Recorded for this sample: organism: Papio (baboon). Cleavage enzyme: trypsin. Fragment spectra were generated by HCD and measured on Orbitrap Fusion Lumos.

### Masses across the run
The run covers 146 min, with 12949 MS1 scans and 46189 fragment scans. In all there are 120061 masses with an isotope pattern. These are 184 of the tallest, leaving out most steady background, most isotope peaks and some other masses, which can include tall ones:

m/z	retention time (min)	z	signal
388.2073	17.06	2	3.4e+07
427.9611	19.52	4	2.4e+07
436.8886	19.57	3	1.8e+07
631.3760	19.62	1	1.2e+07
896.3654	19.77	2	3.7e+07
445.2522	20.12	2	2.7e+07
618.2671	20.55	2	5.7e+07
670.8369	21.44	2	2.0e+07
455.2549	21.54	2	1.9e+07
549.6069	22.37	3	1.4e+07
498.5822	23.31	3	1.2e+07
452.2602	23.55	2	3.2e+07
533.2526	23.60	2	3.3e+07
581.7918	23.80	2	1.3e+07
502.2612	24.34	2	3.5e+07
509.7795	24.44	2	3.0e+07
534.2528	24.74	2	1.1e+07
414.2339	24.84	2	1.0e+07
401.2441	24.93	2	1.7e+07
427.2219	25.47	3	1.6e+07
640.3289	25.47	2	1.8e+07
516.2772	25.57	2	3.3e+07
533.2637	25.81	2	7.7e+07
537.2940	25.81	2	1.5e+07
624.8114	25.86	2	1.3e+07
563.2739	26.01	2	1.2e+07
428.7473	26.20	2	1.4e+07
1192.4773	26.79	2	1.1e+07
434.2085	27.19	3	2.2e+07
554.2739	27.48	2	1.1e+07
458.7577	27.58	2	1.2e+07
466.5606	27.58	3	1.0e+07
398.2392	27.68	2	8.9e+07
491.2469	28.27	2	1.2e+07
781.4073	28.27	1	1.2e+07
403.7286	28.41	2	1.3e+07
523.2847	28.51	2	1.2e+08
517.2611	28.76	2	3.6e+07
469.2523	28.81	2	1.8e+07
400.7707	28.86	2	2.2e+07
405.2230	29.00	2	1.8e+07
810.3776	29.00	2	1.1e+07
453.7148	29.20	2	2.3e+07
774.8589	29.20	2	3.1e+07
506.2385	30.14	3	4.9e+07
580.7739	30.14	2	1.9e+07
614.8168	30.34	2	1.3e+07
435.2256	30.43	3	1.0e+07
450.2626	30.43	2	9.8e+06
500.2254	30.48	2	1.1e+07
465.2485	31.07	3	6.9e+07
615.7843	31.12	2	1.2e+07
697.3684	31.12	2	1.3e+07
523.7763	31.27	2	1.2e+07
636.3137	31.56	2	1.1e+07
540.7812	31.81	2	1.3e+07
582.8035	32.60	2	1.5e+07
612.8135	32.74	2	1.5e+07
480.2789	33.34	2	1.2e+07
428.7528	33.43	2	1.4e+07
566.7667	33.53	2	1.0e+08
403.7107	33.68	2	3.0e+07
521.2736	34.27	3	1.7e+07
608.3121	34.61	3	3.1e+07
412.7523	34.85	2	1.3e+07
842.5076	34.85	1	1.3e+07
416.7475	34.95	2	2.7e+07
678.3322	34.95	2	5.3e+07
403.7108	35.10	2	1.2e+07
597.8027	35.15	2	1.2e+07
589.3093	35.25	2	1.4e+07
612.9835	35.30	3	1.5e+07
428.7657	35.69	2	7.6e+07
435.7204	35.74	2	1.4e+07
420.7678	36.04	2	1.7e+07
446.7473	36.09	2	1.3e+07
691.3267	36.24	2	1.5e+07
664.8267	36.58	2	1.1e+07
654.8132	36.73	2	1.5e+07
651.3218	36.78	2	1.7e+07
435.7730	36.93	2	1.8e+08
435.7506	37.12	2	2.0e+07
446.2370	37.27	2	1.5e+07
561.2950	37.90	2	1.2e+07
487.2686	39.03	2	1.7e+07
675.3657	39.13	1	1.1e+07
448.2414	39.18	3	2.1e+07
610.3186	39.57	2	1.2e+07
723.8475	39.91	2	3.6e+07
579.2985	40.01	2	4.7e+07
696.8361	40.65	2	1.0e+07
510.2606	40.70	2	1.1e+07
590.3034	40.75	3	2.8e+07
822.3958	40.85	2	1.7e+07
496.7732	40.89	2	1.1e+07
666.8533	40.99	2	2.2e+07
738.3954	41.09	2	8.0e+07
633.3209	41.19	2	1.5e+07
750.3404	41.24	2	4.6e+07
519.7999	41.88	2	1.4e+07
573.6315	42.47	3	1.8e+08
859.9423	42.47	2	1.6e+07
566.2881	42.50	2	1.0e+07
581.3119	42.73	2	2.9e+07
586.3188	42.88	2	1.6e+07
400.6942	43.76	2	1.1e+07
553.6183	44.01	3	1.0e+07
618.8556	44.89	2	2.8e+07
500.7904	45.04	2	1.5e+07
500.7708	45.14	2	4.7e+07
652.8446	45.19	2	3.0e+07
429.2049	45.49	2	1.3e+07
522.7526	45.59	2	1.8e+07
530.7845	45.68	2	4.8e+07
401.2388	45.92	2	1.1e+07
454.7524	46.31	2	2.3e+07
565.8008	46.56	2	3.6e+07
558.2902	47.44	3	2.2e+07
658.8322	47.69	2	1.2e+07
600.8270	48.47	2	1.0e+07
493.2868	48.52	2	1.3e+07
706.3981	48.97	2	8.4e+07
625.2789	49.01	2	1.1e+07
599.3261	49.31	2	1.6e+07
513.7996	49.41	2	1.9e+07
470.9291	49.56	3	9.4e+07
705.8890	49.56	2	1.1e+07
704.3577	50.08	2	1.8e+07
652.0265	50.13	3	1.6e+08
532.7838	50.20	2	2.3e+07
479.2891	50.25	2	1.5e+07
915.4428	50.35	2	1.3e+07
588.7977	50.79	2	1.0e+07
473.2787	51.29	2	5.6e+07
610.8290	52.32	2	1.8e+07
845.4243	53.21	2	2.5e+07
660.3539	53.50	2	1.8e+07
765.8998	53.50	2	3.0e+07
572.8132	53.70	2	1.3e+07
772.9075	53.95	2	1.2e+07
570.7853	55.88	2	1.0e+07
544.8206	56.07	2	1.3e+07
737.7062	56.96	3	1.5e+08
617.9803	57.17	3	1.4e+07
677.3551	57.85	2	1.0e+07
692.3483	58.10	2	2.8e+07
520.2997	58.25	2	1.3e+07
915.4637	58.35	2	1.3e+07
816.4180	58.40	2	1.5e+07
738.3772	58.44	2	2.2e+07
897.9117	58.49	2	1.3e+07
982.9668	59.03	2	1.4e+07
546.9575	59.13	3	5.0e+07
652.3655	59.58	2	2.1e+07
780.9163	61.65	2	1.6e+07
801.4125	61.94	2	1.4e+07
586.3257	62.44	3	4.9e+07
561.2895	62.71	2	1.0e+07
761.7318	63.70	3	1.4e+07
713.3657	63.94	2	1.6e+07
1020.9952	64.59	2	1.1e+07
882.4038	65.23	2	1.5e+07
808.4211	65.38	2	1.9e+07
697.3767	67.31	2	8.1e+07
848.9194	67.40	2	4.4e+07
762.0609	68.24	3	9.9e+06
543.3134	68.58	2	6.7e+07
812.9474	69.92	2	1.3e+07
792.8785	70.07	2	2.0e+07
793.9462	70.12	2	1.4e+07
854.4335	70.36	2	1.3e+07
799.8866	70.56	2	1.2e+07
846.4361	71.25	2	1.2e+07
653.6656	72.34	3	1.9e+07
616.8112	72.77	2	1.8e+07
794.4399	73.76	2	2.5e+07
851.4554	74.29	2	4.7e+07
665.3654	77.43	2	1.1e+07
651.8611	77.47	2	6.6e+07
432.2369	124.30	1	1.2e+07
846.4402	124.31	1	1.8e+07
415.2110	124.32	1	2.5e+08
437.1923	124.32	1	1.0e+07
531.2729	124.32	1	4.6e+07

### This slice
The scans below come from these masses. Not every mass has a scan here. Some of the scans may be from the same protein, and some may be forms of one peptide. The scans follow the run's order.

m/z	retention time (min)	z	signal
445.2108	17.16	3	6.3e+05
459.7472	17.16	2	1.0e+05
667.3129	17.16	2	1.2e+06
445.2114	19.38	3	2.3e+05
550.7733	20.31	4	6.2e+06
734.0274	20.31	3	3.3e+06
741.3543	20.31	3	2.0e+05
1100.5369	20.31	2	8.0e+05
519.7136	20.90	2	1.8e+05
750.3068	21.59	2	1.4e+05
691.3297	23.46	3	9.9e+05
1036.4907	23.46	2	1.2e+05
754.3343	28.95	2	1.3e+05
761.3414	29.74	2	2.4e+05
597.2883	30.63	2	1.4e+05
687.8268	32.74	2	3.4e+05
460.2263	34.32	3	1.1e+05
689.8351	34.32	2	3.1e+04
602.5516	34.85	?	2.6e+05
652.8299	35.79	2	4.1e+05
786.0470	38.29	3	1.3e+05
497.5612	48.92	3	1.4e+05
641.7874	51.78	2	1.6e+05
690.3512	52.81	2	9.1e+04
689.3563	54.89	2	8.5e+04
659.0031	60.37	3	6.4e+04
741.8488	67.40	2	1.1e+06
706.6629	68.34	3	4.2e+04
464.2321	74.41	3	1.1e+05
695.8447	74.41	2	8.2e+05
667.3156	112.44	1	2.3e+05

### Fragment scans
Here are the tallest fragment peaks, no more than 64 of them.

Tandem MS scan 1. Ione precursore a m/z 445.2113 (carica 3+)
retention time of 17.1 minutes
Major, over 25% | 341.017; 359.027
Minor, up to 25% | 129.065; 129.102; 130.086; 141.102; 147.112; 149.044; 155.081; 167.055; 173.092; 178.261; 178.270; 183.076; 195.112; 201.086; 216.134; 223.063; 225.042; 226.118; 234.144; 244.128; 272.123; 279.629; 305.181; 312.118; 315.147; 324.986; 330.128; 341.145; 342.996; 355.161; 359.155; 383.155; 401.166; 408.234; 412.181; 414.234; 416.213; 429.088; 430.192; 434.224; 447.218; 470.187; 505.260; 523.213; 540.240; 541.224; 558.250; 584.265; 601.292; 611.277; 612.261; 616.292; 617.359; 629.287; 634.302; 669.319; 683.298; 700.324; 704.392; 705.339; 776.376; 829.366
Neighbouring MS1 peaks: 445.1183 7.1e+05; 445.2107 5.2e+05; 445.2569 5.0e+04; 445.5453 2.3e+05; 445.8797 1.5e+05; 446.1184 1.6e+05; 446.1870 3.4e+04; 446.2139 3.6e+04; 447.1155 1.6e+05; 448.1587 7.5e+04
Best match: KDDAQAAEAEASK
Reliability: 0.99
Could also be: nothing close
Source protein: Neuromodulin (GAP43, A0A8I5N5I7, Papio anubis)
Peak labels: y(1)-H2O = 129.102, y(1)-NH3 = 130.086, y(1) = 147.112, a(2) = 216.134, b(2)-H2O = 226.118, y(2) = 234.144, b(2) = 244.128, int. AAE = 272.123, b(5)^2 = 279.629, y(3) = 305.181, int. EAE-H2O = 312.118, b(6)^2 = 315.147, int. EAE = 330.128, b(3)-H2O = 341.145, b(3) = 359.155, int. AEAE = 401.166, b(4)-H2O = 412.181, y(4)-H2O = 416.213, b(4) = 430.192, y(4) = 434.224, y(5) = 505.260, b(5)-H2O = 540.240, b(5)-NH3 = 541.224, b(5) = 558.250, a(6) = 601.292, b(6)-H2O = 611.277, b(6)-NH3 = 612.261, y(6)-H2O = 616.292, b(6) = 629.287, y(6) = 634.302, b(7)-NH3 = 683.298, b(7) = 700.324, y(7) = 705.339, y(8) = 776.376, b(8) = 829.366

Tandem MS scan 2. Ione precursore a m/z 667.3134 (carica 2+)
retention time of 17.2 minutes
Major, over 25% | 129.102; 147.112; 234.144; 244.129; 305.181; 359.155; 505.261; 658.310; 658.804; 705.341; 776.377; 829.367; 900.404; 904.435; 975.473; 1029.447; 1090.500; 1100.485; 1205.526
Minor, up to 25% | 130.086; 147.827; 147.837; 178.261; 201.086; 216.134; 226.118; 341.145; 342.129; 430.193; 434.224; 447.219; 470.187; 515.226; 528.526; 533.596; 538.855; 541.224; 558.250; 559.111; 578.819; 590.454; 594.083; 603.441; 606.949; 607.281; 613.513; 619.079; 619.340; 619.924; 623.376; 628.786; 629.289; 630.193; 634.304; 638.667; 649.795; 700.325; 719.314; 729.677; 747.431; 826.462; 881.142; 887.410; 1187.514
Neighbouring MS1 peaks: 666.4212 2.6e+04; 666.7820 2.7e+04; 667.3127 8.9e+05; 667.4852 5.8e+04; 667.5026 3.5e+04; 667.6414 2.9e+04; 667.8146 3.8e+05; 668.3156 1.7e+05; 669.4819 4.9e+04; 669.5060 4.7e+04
Same neutral mass as scan 1, in a different charge state and at about the same time. The peaks in common include scan 1's y(1), y(2), y(3), y(4), y(5), y(6), y(7) and y(8).
Best match: KDDAQAAEAEASK
Reliability: 0.99
Could also be: nothing close
Source protein: Neuromodulin (GAP43, A0A8I5N5I7, Papio anubis)
Peak labels: y(1)-H2O = 129.102, y(1)-NH3 = 130.086, y(1) = 147.112, int. AE = 201.086, a(2) = 216.134, b(2)-H2O = 226.118, y(2) = 234.144, b(2) = 244.129, y(3) = 305.181, b(3)-H2O = 341.145, b(3)-NH3 = 342.129, b(3) = 359.155, b(4) = 430.193, y(4) = 434.224, y(5) = 505.261, b(10)^2 = 515.226, b(5)-NH3 = 541.224, b(5) = 558.250, b(6) = 629.289, y(6) = 634.304, prec-H2O^2 = 658.310, prec-NH3^2 = 658.804, b(7) = 700.325, y(7) = 705.341, y(8) = 776.377, b(8) = 829.367, y(9)-NH3 = 887.410, b(9) = 900.404, y(9) = 904.435, y(10) = 975.473, b(10) = 1029.447, y(11) = 1090.500, b(11) = 1100.485, b(12) = 1187.514, y(12) = 1205.526

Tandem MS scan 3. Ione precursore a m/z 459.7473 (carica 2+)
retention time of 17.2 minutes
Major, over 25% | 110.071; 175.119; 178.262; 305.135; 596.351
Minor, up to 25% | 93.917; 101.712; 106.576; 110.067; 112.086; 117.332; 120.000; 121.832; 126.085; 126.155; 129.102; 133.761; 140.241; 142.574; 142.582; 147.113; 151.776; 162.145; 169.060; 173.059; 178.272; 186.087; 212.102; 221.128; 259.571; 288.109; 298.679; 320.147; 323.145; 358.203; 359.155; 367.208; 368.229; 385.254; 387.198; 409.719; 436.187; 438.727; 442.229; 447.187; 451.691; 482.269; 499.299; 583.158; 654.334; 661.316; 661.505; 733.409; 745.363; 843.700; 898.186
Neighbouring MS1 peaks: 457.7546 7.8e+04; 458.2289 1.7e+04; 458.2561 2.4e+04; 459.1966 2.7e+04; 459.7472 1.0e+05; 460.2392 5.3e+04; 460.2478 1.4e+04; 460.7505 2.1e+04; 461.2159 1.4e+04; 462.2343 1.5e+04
Best match: GQHPNPLR
Reliability: 0.99
Could also be: nothing close
Source protein: Platelet-activating factor acetylhydrolase IB subunit alpha1 (PAFAH1B3, A0A0A0MU27, Papio anubis)
Peak labels: immonium H = 110.071, immonium R-NH3 = 112.086, b(2)-NH3 = 169.060, y(1) = 175.119, b(2) = 186.087, int. PN = 212.102, y(5)^2 = 298.679, b(3)-H2O = 305.135, b(3) = 323.145, y(6)^2 = 367.208, y(3)-NH3 = 368.229, y(3) = 385.254, y(4)-NH3 = 482.269, y(4) = 499.299, y(5) = 596.351, y(6) = 733.409

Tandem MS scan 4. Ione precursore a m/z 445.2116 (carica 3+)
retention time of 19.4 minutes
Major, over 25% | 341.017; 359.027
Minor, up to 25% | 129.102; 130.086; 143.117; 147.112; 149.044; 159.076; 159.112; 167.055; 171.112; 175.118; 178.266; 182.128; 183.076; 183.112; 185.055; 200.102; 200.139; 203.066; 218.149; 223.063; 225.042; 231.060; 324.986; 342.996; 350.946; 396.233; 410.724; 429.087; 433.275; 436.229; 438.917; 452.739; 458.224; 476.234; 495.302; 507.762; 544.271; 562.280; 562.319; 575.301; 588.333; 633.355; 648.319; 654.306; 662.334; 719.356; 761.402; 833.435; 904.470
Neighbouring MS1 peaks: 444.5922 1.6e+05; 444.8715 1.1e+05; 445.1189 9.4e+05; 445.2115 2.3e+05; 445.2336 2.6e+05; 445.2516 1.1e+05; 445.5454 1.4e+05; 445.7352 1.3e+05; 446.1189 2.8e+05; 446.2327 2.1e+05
Best match: DDAQAAEAEASKK
Reliability: 0.90
Could also be: nothing close
Source protein: Neuromodulin (GAP43, A0A8I5N5I7, Papio anubis)
Peak labels: y(1)-H2O = 129.102, y(1)-NH3 = 130.086, y(1) = 147.112, a(2) = 203.066, b(2) = 231.060, y(4) = 433.275, y(9)^2 = 452.739, y(10)-H2O^2 = 507.762, y(5) = 562.319, y(6) = 633.355, y(8) = 833.435, y(9) = 904.470

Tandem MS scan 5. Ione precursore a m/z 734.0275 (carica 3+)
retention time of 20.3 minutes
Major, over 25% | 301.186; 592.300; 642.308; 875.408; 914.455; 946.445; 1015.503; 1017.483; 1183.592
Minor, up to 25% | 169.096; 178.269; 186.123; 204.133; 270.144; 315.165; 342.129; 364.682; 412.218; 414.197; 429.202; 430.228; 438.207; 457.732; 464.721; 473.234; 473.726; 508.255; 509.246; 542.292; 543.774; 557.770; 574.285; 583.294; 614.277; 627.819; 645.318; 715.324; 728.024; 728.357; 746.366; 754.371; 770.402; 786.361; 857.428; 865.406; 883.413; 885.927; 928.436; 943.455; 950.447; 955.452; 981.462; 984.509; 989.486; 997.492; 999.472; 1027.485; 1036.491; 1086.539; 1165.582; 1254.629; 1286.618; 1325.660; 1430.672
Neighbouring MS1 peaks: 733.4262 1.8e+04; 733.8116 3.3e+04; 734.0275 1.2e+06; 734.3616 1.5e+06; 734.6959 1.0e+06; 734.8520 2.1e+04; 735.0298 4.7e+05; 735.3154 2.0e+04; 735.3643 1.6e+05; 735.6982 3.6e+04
Best match: KGEGTTATEAAPATGSKPDEPGK
Reliability: 0.99
Could also be: nothing close
Source protein: Neuromodulin (GAP43, A0A8I5N5I7, Papio anubis)
Peak labels: b(2)-NH3 = 169.096, b(2) = 186.123, y(2) = 204.133, int. PAT = 270.144, y(3) = 301.186, b(3) = 315.165, int. PDE = 342.129, b(8)-H2O^2 = 364.682, y(4)-H2O = 412.218, int. PATGS = 414.197, b(9)-H2O^2 = 429.202, y(4) = 430.228, b(9)^2 = 438.207, y(9)^2 = 457.732, b(10)-H2O^2 = 464.721, b(5) = 473.234, b(10)^2 = 473.726, y(10)^2 = 508.255, b(11)^2 = 509.246, int. PATGSK = 542.292, y(11)^2 = 543.774, b(12)^2 = 557.770, b(6) = 574.285, y(12)-H2O^2 = 583.294, y(12)^2 = 592.300, y(13)^2 = 627.819, y(6) = 642.308, b(7) = 645.318, prec-H2O^3 = 728.024, prec-NH3^3 = 728.357, b(8) = 746.366, y(7) = 770.402, y(8) = 857.428, b(9) = 875.408, b(19)^2 = 885.927, y(9) = 914.455, b(10)-H2O = 928.436, y(20)^2 = 943.455, b(10) = 946.445, b(20)^2 = 950.447, a(11) = 989.486, y(10)-H2O = 997.492, b(11)-H2O = 999.472, y(10) = 1015.503, b(11) = 1017.483, b(22)^2 = 1027.485, y(22)^2 = 1036.491, y(11) = 1086.539, y(12)-H2O = 1165.582, y(12) = 1183.592, y(13) = 1254.629, b(14) = 1286.618, y(14) = 1325.660, b(16) = 1430.672

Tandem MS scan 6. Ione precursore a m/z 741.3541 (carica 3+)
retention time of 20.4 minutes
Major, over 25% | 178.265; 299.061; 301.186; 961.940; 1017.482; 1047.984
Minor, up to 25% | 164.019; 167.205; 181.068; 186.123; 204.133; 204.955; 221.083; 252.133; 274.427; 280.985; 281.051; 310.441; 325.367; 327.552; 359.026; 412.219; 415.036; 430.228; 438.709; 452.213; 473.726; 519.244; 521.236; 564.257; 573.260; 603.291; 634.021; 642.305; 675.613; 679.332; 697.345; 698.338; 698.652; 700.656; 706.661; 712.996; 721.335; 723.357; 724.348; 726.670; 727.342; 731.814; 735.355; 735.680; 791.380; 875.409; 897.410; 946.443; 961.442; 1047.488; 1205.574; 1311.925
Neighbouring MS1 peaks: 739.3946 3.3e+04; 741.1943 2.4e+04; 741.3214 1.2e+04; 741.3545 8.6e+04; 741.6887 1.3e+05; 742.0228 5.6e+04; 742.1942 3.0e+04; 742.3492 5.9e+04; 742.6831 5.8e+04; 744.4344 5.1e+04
Best match: KGEGTTATEAAPATGSKPDEPGK with a sodium ion in place of a proton (+21.982 Da); the site is not settled
Reliability: 0.40
Could also be: nothing close
Source protein: Neuromodulin (GAP43, A0A8I5N5I7, Papio anubis), if the peptide is right
Peak labels: b(2) = 186.123, y(2) = 204.133, y(3) = 301.186, y(4)-H2O = 412.219, y(4) = 430.228, b(10)^2 = 473.726, y(10)^2 = 519.244, y(12)^2 = 603.291, y(22)^3 = 698.652, prec-H2O^3 = 735.355, prec-NH3^3 = 735.680, b(9) = 875.409, b(10) = 946.443, b(20)^2 = 961.442, b(20)^2+i = 961.940, b(11) = 1017.482, y(22)^2 = 1047.488, y(22)^2+i = 1047.984, y(12) = 1205.574

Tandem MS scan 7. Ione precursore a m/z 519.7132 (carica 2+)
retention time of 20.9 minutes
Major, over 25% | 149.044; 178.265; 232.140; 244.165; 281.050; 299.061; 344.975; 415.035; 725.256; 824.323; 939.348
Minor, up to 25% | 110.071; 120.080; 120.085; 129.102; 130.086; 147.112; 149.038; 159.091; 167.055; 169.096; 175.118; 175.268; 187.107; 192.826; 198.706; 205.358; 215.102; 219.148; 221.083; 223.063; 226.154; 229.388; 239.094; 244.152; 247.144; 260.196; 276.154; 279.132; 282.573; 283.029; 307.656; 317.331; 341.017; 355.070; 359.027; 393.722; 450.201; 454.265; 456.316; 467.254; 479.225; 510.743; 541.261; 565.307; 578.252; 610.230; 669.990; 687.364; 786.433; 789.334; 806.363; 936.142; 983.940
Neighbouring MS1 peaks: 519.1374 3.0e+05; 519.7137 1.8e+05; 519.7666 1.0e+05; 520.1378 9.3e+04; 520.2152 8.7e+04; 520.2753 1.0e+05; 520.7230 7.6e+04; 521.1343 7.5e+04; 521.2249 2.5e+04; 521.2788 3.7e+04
Best match: VDVDC[Carbamidomethyl]C[Propionamide]EK
Reliability: 0.90
Could also be: nothing close
Source protein: Lymphocyte antigen 6H (LY6H, A0A2I3LZX1, Papio anubis)
Peak labels: y(1)-H2O = 129.102, y(1)-NH3 = 130.086, y(1) = 147.112, a(2) = 187.107, b(2) = 215.102, y(2) = 276.154, y(3) = 450.201, y(4) = 610.230, y(5) = 725.256, y(6) = 824.323, y(7) = 939.348

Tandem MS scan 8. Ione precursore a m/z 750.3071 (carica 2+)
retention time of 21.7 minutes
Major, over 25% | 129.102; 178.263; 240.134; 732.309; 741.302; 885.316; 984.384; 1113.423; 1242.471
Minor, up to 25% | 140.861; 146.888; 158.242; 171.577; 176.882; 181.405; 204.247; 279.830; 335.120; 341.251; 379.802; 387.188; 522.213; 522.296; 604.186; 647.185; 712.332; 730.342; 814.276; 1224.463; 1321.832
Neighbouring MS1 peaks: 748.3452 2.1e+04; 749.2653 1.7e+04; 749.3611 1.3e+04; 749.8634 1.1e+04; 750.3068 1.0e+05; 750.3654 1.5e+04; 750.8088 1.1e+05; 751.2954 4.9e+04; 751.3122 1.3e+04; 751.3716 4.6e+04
Best match: EKEEVAEEAQSGGD + a sodium ion in place of a proton (+21.982 Da) (site open)
Reliability: 0.40
Could also be: nothing close
Source protein: Gamma-synuclein (A0A096P4D2, Papio anubis), if the peptide is right
Peak labels: b(2)-H2O = 240.134, y(4) = 335.120, b(3) = 387.188, prec-H2O^2 = 741.302, y(8) = 814.276, y(9) = 885.316, y(10) = 984.384, y(11) = 1113.423, y(12)-H2O = 1224.463, y(12) = 1242.471

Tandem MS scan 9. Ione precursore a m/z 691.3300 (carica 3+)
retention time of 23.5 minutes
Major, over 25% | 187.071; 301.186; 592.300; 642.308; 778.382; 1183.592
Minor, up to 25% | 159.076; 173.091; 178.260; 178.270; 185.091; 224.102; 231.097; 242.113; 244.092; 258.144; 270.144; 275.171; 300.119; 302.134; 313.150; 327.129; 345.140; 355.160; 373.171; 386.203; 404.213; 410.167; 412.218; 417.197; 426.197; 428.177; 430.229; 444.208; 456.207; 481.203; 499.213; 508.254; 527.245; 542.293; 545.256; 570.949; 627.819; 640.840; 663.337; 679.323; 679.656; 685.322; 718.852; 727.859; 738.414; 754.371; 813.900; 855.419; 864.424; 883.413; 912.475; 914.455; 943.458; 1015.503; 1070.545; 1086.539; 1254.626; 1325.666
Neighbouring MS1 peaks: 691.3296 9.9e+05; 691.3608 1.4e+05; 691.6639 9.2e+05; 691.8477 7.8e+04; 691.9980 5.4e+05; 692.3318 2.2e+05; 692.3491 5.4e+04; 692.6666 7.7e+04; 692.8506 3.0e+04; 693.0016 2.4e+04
Relative to scan 5, the neutral mass is about 128.09 Da lighter. Shared peaks include that scan's y(10)^2, y(11), y(12), y(12)^2, y(13), y(13)^2, y(14) and y(20)^2. Shifted by that mass: that scan's b(3) to 187.071 (b(2) here), b(5) to 345.140 (b(4) here).
Best match: GEGTTATEAAPATGSKPDEPGK
Reliability: 0.99
Could also be: nothing close
Source protein: Neuromodulin (GAP43, A0A8I5N5I7, Papio anubis)
Peak labels: a(2) = 159.076, int. TA = 173.091, b(2) = 187.071, int. TE = 231.097, b(3) = 244.092, int. PAT = 270.144, y(3) = 301.186, int. ATE = 302.134, b(4)-H2O = 327.129, b(4) = 345.140, int. ATEA = 373.171, y(4)-H2O = 412.218, b(5)-H2O = 428.177, y(4) = 430.229, b(6)-H2O = 499.213, y(10)^2 = 508.254, y(5)-H2O = 527.245, int. PATGSK = 542.293, y(5) = 545.256, y(12)^2 = 592.300, y(13)^2 = 627.819, y(6) = 642.308, y(14)^2 = 663.337, prec-H2O^3 = 685.322, y(15)-H2O^2 = 718.852, y(15)^2 = 727.859, y(16)^2 = 778.382, y(17)^2 = 813.900, y(18)-H2O^2 = 855.419, y(18)^2 = 864.424, y(9) = 914.455, y(20)^2 = 943.458, y(10) = 1015.503, y(11) = 1086.539, y(12) = 1183.592, y(13) = 1254.626, y(14) = 1325.666
Another precursor seems to contribute: GPSASASSPAPASAPK [z=2] - b(3) = 242.113, b(4) = 313.150, y(8) = 738.414, y(10) = 912.475, y(12) = 1070.545

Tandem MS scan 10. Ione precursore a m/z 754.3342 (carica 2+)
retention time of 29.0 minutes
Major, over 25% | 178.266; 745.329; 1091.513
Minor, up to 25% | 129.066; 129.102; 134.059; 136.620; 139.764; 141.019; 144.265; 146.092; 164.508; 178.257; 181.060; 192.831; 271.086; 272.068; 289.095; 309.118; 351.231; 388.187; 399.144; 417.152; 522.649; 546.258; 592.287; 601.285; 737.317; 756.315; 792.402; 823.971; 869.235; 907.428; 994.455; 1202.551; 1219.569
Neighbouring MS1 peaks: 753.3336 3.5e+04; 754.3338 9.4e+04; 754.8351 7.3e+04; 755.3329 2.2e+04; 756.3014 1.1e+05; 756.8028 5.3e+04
Best match: QC[Carbamidomethyl]QPSDTVC[Carbamidomethyl]ASVR
Reliability: 0.99
Could also be: nothing close
Source protein: Lymphocyte antigen 6H (LY6H, A0A2I3LZX1, Papio anubis)
Peak labels: b(2)-H2O = 271.086, b(2)-NH3 = 272.068, b(2) = 289.095, y(7)-NH3^2 = 388.187, b(3)-H2O = 399.144, b(3) = 417.152, y(10)^2 = 546.258, y(5) = 592.287, y(11)-H2O^2 = 601.285, prec-H2O^2 = 745.329, y(7) = 792.402, y(8) = 907.428, y(9) = 994.455, y(10) = 1091.513, y(11)-NH3 = 1202.551, y(11) = 1219.569

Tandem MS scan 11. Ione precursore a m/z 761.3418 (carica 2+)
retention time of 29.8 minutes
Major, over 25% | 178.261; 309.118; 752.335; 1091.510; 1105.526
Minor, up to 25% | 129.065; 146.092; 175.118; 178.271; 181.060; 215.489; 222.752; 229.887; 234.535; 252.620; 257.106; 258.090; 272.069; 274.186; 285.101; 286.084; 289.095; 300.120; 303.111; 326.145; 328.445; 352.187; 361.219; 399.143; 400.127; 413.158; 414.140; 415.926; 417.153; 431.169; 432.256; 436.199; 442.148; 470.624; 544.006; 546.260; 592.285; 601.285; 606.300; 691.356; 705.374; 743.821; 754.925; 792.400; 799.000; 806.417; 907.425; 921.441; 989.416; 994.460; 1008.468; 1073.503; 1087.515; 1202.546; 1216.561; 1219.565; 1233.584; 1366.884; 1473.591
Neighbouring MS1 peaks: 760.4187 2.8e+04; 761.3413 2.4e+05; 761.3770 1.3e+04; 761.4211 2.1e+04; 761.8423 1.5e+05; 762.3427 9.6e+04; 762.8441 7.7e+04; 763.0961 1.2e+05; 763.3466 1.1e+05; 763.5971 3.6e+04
Best match: unassigned

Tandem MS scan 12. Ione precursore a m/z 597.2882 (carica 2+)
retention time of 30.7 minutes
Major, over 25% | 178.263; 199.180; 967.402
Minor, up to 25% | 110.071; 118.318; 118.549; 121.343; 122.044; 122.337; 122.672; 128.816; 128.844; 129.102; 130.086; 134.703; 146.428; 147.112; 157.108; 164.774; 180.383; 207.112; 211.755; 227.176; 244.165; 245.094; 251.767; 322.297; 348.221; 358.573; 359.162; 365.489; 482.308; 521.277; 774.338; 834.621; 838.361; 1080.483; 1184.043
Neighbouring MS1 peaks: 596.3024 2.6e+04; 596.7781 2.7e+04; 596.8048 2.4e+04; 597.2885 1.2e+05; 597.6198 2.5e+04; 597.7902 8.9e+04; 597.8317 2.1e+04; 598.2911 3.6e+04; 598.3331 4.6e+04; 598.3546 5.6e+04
Best match: IIEDSDC[Propionamide]SIK
Reliability: 0.70
Could also be: nothing close
Source protein: A kinase-anchoring proteins AKAP-5 and AKAP-12 calmodulin (CaM)-binding domain-containing protein (A0A8I5MYZ9, Papio anubis), if the peptide is right
Peak labels: y(1)-H2O = 129.102, y(1)-NH3 = 130.086, y(1) = 147.112, a(2) = 199.180, b(2) = 227.176, y(4) = 521.277, y(7) = 838.361, y(8) = 967.402, y(9) = 1080.483

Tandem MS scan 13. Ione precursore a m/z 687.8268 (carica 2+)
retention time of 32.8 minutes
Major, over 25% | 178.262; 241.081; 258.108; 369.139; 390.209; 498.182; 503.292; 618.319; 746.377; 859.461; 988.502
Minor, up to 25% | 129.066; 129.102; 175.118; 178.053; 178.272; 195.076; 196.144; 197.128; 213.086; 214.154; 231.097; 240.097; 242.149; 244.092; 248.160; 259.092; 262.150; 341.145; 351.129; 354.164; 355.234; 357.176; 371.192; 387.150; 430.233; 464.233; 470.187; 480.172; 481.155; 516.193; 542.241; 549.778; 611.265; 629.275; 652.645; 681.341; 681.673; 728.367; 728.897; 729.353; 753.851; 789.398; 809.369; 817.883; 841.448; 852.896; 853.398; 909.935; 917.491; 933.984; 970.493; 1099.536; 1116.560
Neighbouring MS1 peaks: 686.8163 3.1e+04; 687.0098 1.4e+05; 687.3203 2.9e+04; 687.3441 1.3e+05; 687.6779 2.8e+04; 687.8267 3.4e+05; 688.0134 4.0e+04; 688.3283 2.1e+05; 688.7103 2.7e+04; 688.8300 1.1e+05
Best match: EEQELQDIQSR
Reliability: 0.99
Could also be: nothing close
Source protein: Glycoprotein M6B (GPM6B, A0A096MNC2, Papio anubis)
Peak labels: y(1) = 175.118, int. LQ-CO = 214.154, a(2) = 231.097, int. EQ-H2O = 240.097, b(2)-H2O = 241.081, int. LQ = 242.149, int. QD = 244.092, int. EQ = 258.108, b(2) = 259.092, y(2) = 262.150, int. LQD = 357.176, b(3)-H2O = 369.139, int. QEL = 371.192, b(3) = 387.150, y(3) = 390.209, y(7)^2 = 430.233, b(4)-H2O = 498.182, y(4) = 503.292, b(4) = 516.193, y(9)-H2O^2 = 549.778, b(5)-H2O = 611.265, y(5) = 618.319, b(5) = 629.275, y(6)-H2O = 728.367, y(6)-NH3 = 729.353, y(6) = 746.377, y(7)-H2O = 841.448, y(7) = 859.461, y(8)-H2O = 970.493, y(8) = 988.502, y(9)-NH3 = 1099.536, y(9) = 1116.560

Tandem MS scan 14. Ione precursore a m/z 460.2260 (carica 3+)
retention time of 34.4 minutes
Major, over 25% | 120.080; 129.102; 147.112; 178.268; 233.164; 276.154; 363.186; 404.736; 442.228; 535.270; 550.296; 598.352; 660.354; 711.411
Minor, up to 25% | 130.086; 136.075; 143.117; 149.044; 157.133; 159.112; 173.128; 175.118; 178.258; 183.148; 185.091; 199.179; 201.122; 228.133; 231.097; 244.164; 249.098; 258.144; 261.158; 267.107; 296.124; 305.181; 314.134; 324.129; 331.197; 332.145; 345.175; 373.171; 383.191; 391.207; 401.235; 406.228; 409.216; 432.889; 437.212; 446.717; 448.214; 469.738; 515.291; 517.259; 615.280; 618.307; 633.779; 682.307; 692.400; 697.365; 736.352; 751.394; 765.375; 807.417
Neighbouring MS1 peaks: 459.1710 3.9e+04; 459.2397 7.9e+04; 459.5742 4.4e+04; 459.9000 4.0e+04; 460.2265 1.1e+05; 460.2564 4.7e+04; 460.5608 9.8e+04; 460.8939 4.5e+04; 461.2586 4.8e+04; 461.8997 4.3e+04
Best match: EHGLIFM[Oxidation]ETSAK
Reliability: 0.99
Could also be: nothing close
Source protein: small monomeric GTPase (RAB2A, A0A096NFL5, Papio anubis)
Peak labels: immonium F = 120.080, y(1)-H2O = 129.102, y(1)-NH3 = 130.086, y(1) = 147.112, y(2)-NH3 = 201.122, b(2)-H2O = 249.098, b(2) = 267.107, y(3) = 305.181, b(3) = 324.129, y(4) = 406.228, a(4) = 409.216, b(4) = 437.212, y(5)-H2O = 517.259, y(5) = 535.270, b(5) = 550.296, y(6)-CH4SO = 618.307, y(6) = 682.307, b(6) = 697.365, y(7)-CH4SO = 765.375

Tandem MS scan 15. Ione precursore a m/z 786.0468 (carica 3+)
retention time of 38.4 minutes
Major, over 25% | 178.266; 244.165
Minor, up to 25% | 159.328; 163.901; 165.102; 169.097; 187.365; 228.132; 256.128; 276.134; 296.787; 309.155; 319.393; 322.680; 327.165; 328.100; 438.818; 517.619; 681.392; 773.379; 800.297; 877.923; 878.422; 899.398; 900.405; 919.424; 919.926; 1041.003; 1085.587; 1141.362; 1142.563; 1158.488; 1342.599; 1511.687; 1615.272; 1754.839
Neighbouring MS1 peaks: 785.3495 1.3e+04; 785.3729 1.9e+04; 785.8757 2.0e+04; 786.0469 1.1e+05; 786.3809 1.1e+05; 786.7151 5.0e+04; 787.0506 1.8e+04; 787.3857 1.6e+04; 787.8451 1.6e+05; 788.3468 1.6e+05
Best match: FQPASAPAEDSISSSAEPKPDPK
Reliability: 0.60
Could also be: nothing close
Source protein: Cytoskeleton-associated protein 5 (CKAP5, A0A096N390, Papio anubis), if the peptide is right
Peak labels: y(2) = 244.165, int. PAS = 256.128, b(2) = 276.134, int. PASA = 327.165, y(6) = 681.392, y(17)^2 = 877.923, y(17)^2+i = 878.422, y(21)^2 = 1041.003, y(11) = 1142.563, y(17) = 1754.839

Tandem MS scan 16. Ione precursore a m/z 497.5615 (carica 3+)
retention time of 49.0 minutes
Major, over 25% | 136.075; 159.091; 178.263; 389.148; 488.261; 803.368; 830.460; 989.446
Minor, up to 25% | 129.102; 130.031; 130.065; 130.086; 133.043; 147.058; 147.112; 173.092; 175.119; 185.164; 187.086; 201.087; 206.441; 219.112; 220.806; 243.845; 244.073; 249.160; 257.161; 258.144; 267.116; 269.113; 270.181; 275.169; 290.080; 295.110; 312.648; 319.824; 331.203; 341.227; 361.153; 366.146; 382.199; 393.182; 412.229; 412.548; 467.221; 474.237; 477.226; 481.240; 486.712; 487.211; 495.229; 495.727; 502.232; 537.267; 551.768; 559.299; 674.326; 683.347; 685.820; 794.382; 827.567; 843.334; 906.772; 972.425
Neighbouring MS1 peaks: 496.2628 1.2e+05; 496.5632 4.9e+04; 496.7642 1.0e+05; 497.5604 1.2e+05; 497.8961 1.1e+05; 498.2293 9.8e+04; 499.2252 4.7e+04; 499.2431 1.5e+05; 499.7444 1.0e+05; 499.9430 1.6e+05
Best match: unassigned

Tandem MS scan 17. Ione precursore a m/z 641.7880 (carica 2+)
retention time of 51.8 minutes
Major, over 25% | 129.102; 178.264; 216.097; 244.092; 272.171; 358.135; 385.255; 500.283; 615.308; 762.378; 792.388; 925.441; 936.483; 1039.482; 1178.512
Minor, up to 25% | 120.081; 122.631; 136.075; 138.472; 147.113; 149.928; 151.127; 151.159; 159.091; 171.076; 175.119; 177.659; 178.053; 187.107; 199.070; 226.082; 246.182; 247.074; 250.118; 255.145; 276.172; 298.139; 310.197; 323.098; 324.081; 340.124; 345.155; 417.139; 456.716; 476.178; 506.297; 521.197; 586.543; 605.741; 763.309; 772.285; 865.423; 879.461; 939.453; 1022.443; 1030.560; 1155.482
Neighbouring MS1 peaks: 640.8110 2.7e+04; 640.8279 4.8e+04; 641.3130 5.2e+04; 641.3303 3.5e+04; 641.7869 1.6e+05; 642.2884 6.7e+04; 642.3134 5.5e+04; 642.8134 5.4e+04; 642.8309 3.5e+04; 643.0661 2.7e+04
Best match: NENYFDDIPR
Reliability: 0.99
Could also be: nothing close
Source protein: Ankyrin repeat and sterile alpha motif domain containing 1B (ANKS1B, A0A096MTX1, Papio anubis)
Peak labels: immonium F = 120.081, immonium Y = 136.075, y(1) = 175.119, a(2) = 216.097, b(2)-H2O = 226.082, b(2) = 244.092, y(2)-NH3 = 255.145, y(2) = 272.171, b(3)-H2O = 340.124, b(3) = 358.135, y(3) = 385.255, y(4) = 500.283, b(4) = 521.197, y(5) = 615.308, y(6) = 762.378, y(7) = 925.441, y(8) = 1039.482

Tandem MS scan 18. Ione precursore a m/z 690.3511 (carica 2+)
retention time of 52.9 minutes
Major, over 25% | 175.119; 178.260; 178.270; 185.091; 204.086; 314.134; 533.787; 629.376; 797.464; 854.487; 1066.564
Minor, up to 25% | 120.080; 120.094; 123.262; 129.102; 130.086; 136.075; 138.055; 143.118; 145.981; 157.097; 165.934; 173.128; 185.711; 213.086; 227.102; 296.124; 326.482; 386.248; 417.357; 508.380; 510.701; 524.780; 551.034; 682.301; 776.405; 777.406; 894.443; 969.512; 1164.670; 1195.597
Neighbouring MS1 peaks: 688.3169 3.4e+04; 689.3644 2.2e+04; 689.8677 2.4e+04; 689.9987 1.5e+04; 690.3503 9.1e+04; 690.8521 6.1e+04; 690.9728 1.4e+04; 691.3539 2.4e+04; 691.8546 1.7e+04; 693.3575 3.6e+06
Best match: SPEPDGPAPPFLR
Reliability: 0.99
Could also be: nothing close
Source protein: Centrosomal protein 170B (CEP170B, A0A096NK34, Papio anubis)
Peak labels: immonium F = 120.080, a(2) = 157.097, y(1) = 175.119, b(2) = 185.091, int. PD = 213.086, int. PE = 227.102, b(3)-H2O = 296.124, b(3) = 314.134, y(10)-H2O^2 = 524.780, y(10)^2 = 533.787, y(5) = 629.376, y(7) = 797.464, y(8) = 854.487, y(9) = 969.512, y(10) = 1066.564, y(11) = 1195.597

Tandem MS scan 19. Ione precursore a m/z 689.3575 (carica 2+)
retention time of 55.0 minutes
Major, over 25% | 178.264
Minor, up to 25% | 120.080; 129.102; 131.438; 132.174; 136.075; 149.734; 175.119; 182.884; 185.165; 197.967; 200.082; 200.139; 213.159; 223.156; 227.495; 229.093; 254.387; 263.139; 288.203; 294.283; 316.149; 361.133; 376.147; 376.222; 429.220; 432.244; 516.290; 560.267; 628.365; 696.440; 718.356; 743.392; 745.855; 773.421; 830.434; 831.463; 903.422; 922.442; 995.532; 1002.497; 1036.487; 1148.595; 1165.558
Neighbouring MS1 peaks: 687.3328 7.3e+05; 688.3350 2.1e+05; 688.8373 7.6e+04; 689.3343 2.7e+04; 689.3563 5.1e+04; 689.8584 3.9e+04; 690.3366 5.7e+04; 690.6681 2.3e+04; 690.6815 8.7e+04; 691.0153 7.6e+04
Best match: LVYVC[Carbamidomethyl]DPVLGDK
Reliability: 0.99
Could also be: nothing close
Source protein: Pyridoxal kinase (RRP1B, A0A096NIL7, Papio anubis)
Peak labels: y(1)-H2O = 129.102, immonium Y = 136.075, a(2) = 185.165, b(2) = 213.159, b(3) = 376.222, y(4) = 432.244, y(6) = 628.365, y(7) = 743.392, y(8) = 903.422, y(9) = 1002.497, y(10) = 1165.558

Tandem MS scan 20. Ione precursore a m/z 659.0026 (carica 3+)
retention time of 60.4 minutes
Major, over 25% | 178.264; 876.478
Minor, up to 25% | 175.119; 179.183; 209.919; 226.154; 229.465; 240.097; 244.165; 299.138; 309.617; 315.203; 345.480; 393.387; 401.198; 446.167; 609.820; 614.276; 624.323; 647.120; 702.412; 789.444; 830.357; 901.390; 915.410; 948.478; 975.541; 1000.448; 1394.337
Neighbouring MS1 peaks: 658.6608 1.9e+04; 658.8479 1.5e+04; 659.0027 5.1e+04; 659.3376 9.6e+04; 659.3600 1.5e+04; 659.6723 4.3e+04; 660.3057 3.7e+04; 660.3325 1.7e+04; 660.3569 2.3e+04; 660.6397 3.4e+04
Best match: EQAN[Deamidated]AVSEAVVSSVNTVAAK
Reliability: 0.85
Could also be: nothing close
Source protein: Gamma-synuclein (A0A096P4D2, Papio anubis)
Peak labels: b(2)-H2O = 240.097, b(6) = 614.276, y(7) = 702.412, y(8) = 789.444, b(8) = 830.357, y(9) = 876.478, b(9) = 901.390, y(10) = 975.541, b(10) = 1000.448

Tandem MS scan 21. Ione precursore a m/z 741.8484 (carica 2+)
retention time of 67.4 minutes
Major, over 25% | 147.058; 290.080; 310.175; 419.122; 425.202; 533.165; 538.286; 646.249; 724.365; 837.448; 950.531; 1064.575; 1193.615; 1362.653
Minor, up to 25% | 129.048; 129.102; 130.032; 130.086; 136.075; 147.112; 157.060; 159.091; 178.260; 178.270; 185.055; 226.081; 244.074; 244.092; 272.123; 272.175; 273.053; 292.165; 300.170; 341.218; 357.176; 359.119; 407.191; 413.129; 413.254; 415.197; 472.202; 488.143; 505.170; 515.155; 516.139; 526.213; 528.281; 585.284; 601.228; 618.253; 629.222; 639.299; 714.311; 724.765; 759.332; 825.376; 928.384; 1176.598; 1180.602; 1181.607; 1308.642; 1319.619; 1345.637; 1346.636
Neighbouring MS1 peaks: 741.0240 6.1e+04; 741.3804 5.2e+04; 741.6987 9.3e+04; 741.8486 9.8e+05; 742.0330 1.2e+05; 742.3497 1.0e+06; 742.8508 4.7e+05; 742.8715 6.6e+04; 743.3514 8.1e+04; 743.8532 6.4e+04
Best match: C[Carbamidomethyl]ENEKEMKSSIK
Reliability: 0.80
Could also be: C[Carbamidomethyl]EENKEMKSSIK - 0.05
The peaks leave doubt about the order of one residue pair.
Source protein: Lysine-specific demethylase 5B (KDM5B, A0A2I3LYW2, Papio anubis), if the peptide is right
Peak labels (top candidate): y(1)-H2O = 129.102, y(1)-NH3 = 130.086, y(1) = 147.112, b(2) = 290.080, a(4) = 505.170, b(4)-H2O = 515.155, b(4)-NH3 = 516.139, b(4) = 533.165, y(8) = 950.531, y(10)-NH3 = 1176.598, y(10) = 1193.615

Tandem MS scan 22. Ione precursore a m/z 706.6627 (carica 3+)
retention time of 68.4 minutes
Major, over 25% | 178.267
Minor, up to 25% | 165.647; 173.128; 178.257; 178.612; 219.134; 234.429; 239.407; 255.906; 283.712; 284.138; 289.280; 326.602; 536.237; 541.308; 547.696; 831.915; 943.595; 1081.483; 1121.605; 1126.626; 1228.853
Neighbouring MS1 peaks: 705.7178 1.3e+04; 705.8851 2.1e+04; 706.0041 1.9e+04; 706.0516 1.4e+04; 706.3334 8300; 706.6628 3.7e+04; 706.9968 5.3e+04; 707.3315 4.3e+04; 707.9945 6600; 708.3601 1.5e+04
Best match: ASYDVSDSGQLEHVQPWSI
Reliability: 0.60
Could also be: nothing close
Source protein: ATP-dependent 6-phosphofructokinase (PFKP, A0A8I5MY08, Papio anubis), if the peptide is right
Peak labels: y(2) = 219.134, b(5) = 536.237

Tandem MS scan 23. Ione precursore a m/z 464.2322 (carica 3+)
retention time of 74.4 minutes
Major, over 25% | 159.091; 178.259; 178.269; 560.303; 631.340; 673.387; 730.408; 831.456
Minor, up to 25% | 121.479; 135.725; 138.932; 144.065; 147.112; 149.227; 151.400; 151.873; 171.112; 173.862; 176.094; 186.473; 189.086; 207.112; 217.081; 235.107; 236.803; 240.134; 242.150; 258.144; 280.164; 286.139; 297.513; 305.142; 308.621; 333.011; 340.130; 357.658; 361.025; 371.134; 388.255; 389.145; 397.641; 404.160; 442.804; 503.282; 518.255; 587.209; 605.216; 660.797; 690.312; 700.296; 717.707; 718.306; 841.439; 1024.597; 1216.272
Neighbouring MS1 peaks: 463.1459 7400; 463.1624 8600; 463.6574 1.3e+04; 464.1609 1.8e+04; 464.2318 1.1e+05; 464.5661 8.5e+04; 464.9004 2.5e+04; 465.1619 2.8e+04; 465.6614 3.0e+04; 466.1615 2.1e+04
Best match: SEWSDLLGDLQK
Reliability: 0.99
Could also be: nothing close
Source protein: ATP-dependent 6-phosphofructokinase (PFKM, A0A096N5N7, Papio anubis)
Peak labels: y(1) = 147.112, immonium W = 159.091, a(2) = 189.086, b(2) = 217.081, y(2)-NH3 = 258.144, int. LGD = 286.139, int. WSD-H2O = 371.134, y(3) = 388.255, int. WSD = 389.145, y(4) = 503.282, y(5) = 560.303, b(5)-H2O = 587.209, b(5) = 605.216, y(6) = 673.387, a(6) = 690.312, b(6)-H2O = 700.296, b(6) = 718.306

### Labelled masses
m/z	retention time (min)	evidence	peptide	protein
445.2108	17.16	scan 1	KDDAQAAEAEASK	GAP43
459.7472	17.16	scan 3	GQHPNPLR	PAFAH1B3
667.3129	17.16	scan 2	KDDAQAAEAEASK	GAP43
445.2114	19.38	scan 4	DDAQAAEAEASKK	GAP43
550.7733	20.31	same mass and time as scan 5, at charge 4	KGEGTTATEAAPATGSKPDEPGK	GAP43
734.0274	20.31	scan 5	KGEGTTATEAAPATGSKPDEPGK	GAP43
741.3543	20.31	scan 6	KGEGTTATEAAPATGSKPDEPGK, carrying a sodium ion in place of a proton (+21.982 Da) at an undetermined site (only a guess)	GAP43, if the peptide is right
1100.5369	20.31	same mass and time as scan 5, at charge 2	KGEGTTATEAAPATGSKPDEPGK	GAP43
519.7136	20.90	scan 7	VDVDC[Carbamidomethyl]C[Propionamide]EK	LY6H
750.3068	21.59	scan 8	EKEEVAEEAQSGGD + a sodium ion in place of a proton (+21.982 Da) (site open) (only a guess)	Gamma-synuclein (A0A096P4D2), if the peptide is right
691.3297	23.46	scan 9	GEGTTATEAAPATGSKPDEPGK	GAP43
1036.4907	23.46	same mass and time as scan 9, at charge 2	GEGTTATEAAPATGSKPDEPGK	GAP43
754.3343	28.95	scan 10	QC[Carbamidomethyl]QPSDTVC[Carbamidomethyl]ASVR	LY6H
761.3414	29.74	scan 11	not assigned	-
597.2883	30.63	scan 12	IIEDSDC[Propionamide]SIK (uncertain)	A kinase-anchoring proteins AKAP-5 and AKAP-12 calmodulin (CaM)-binding domain-containing protein (A0A8I5MYZ9), if the peptide is right
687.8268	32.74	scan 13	EEQELQDIQSR	GPM6B
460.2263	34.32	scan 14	EHGLIFM[Oxidation]ETSAK	RAB2A
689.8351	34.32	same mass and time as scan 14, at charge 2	EHGLIFM[Oxidation]ETSAK	RAB2A
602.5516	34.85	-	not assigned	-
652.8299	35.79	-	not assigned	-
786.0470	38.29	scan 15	FQPASAPAEDSISSSAEPKPDPK (uncertain)	CKAP5, if the peptide is right
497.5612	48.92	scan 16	not assigned	-
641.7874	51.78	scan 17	NENYFDDIPR	ANKS1B
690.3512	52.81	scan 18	SPEPDGPAPPFLR	CEP170B
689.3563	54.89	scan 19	LVYVC[Carbamidomethyl]DPVLGDK	RRP1B
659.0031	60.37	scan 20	EQAN[Deamidated]AVSEAVVSSVNTVAAK	Gamma-synuclein (A0A096P4D2)
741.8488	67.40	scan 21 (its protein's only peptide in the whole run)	C[Carbamidomethyl]ENEKEMKSSIK (uncertain)	KDM5B, if the peptide is right (rests on one peptide)
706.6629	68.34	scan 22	ASYDVSDSGQLEHVQPWSI (uncertain)	PFKP, if the peptide is right
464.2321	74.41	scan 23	SEWSDLLGDLQK	PFKM
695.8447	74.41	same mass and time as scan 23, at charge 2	SEWSDLLGDLQK	PFKM
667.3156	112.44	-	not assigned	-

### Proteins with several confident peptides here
- Scans 1, 2, 4, 5 and 9: 4 peptides of Neuromodulin (GAP43, A0A8I5N5I7, Papio anubis). These scans cover residues 91-104 and 116-138 of its 273 residues. Scan 6 may belong here too.
- Scans 7 and 10: 2 peptides of Lymphocyte antigen 6H (LY6H, A0A2I3LZX1, Papio anubis). These scans cover residues 65-77 and 121-128 of its 161 residues.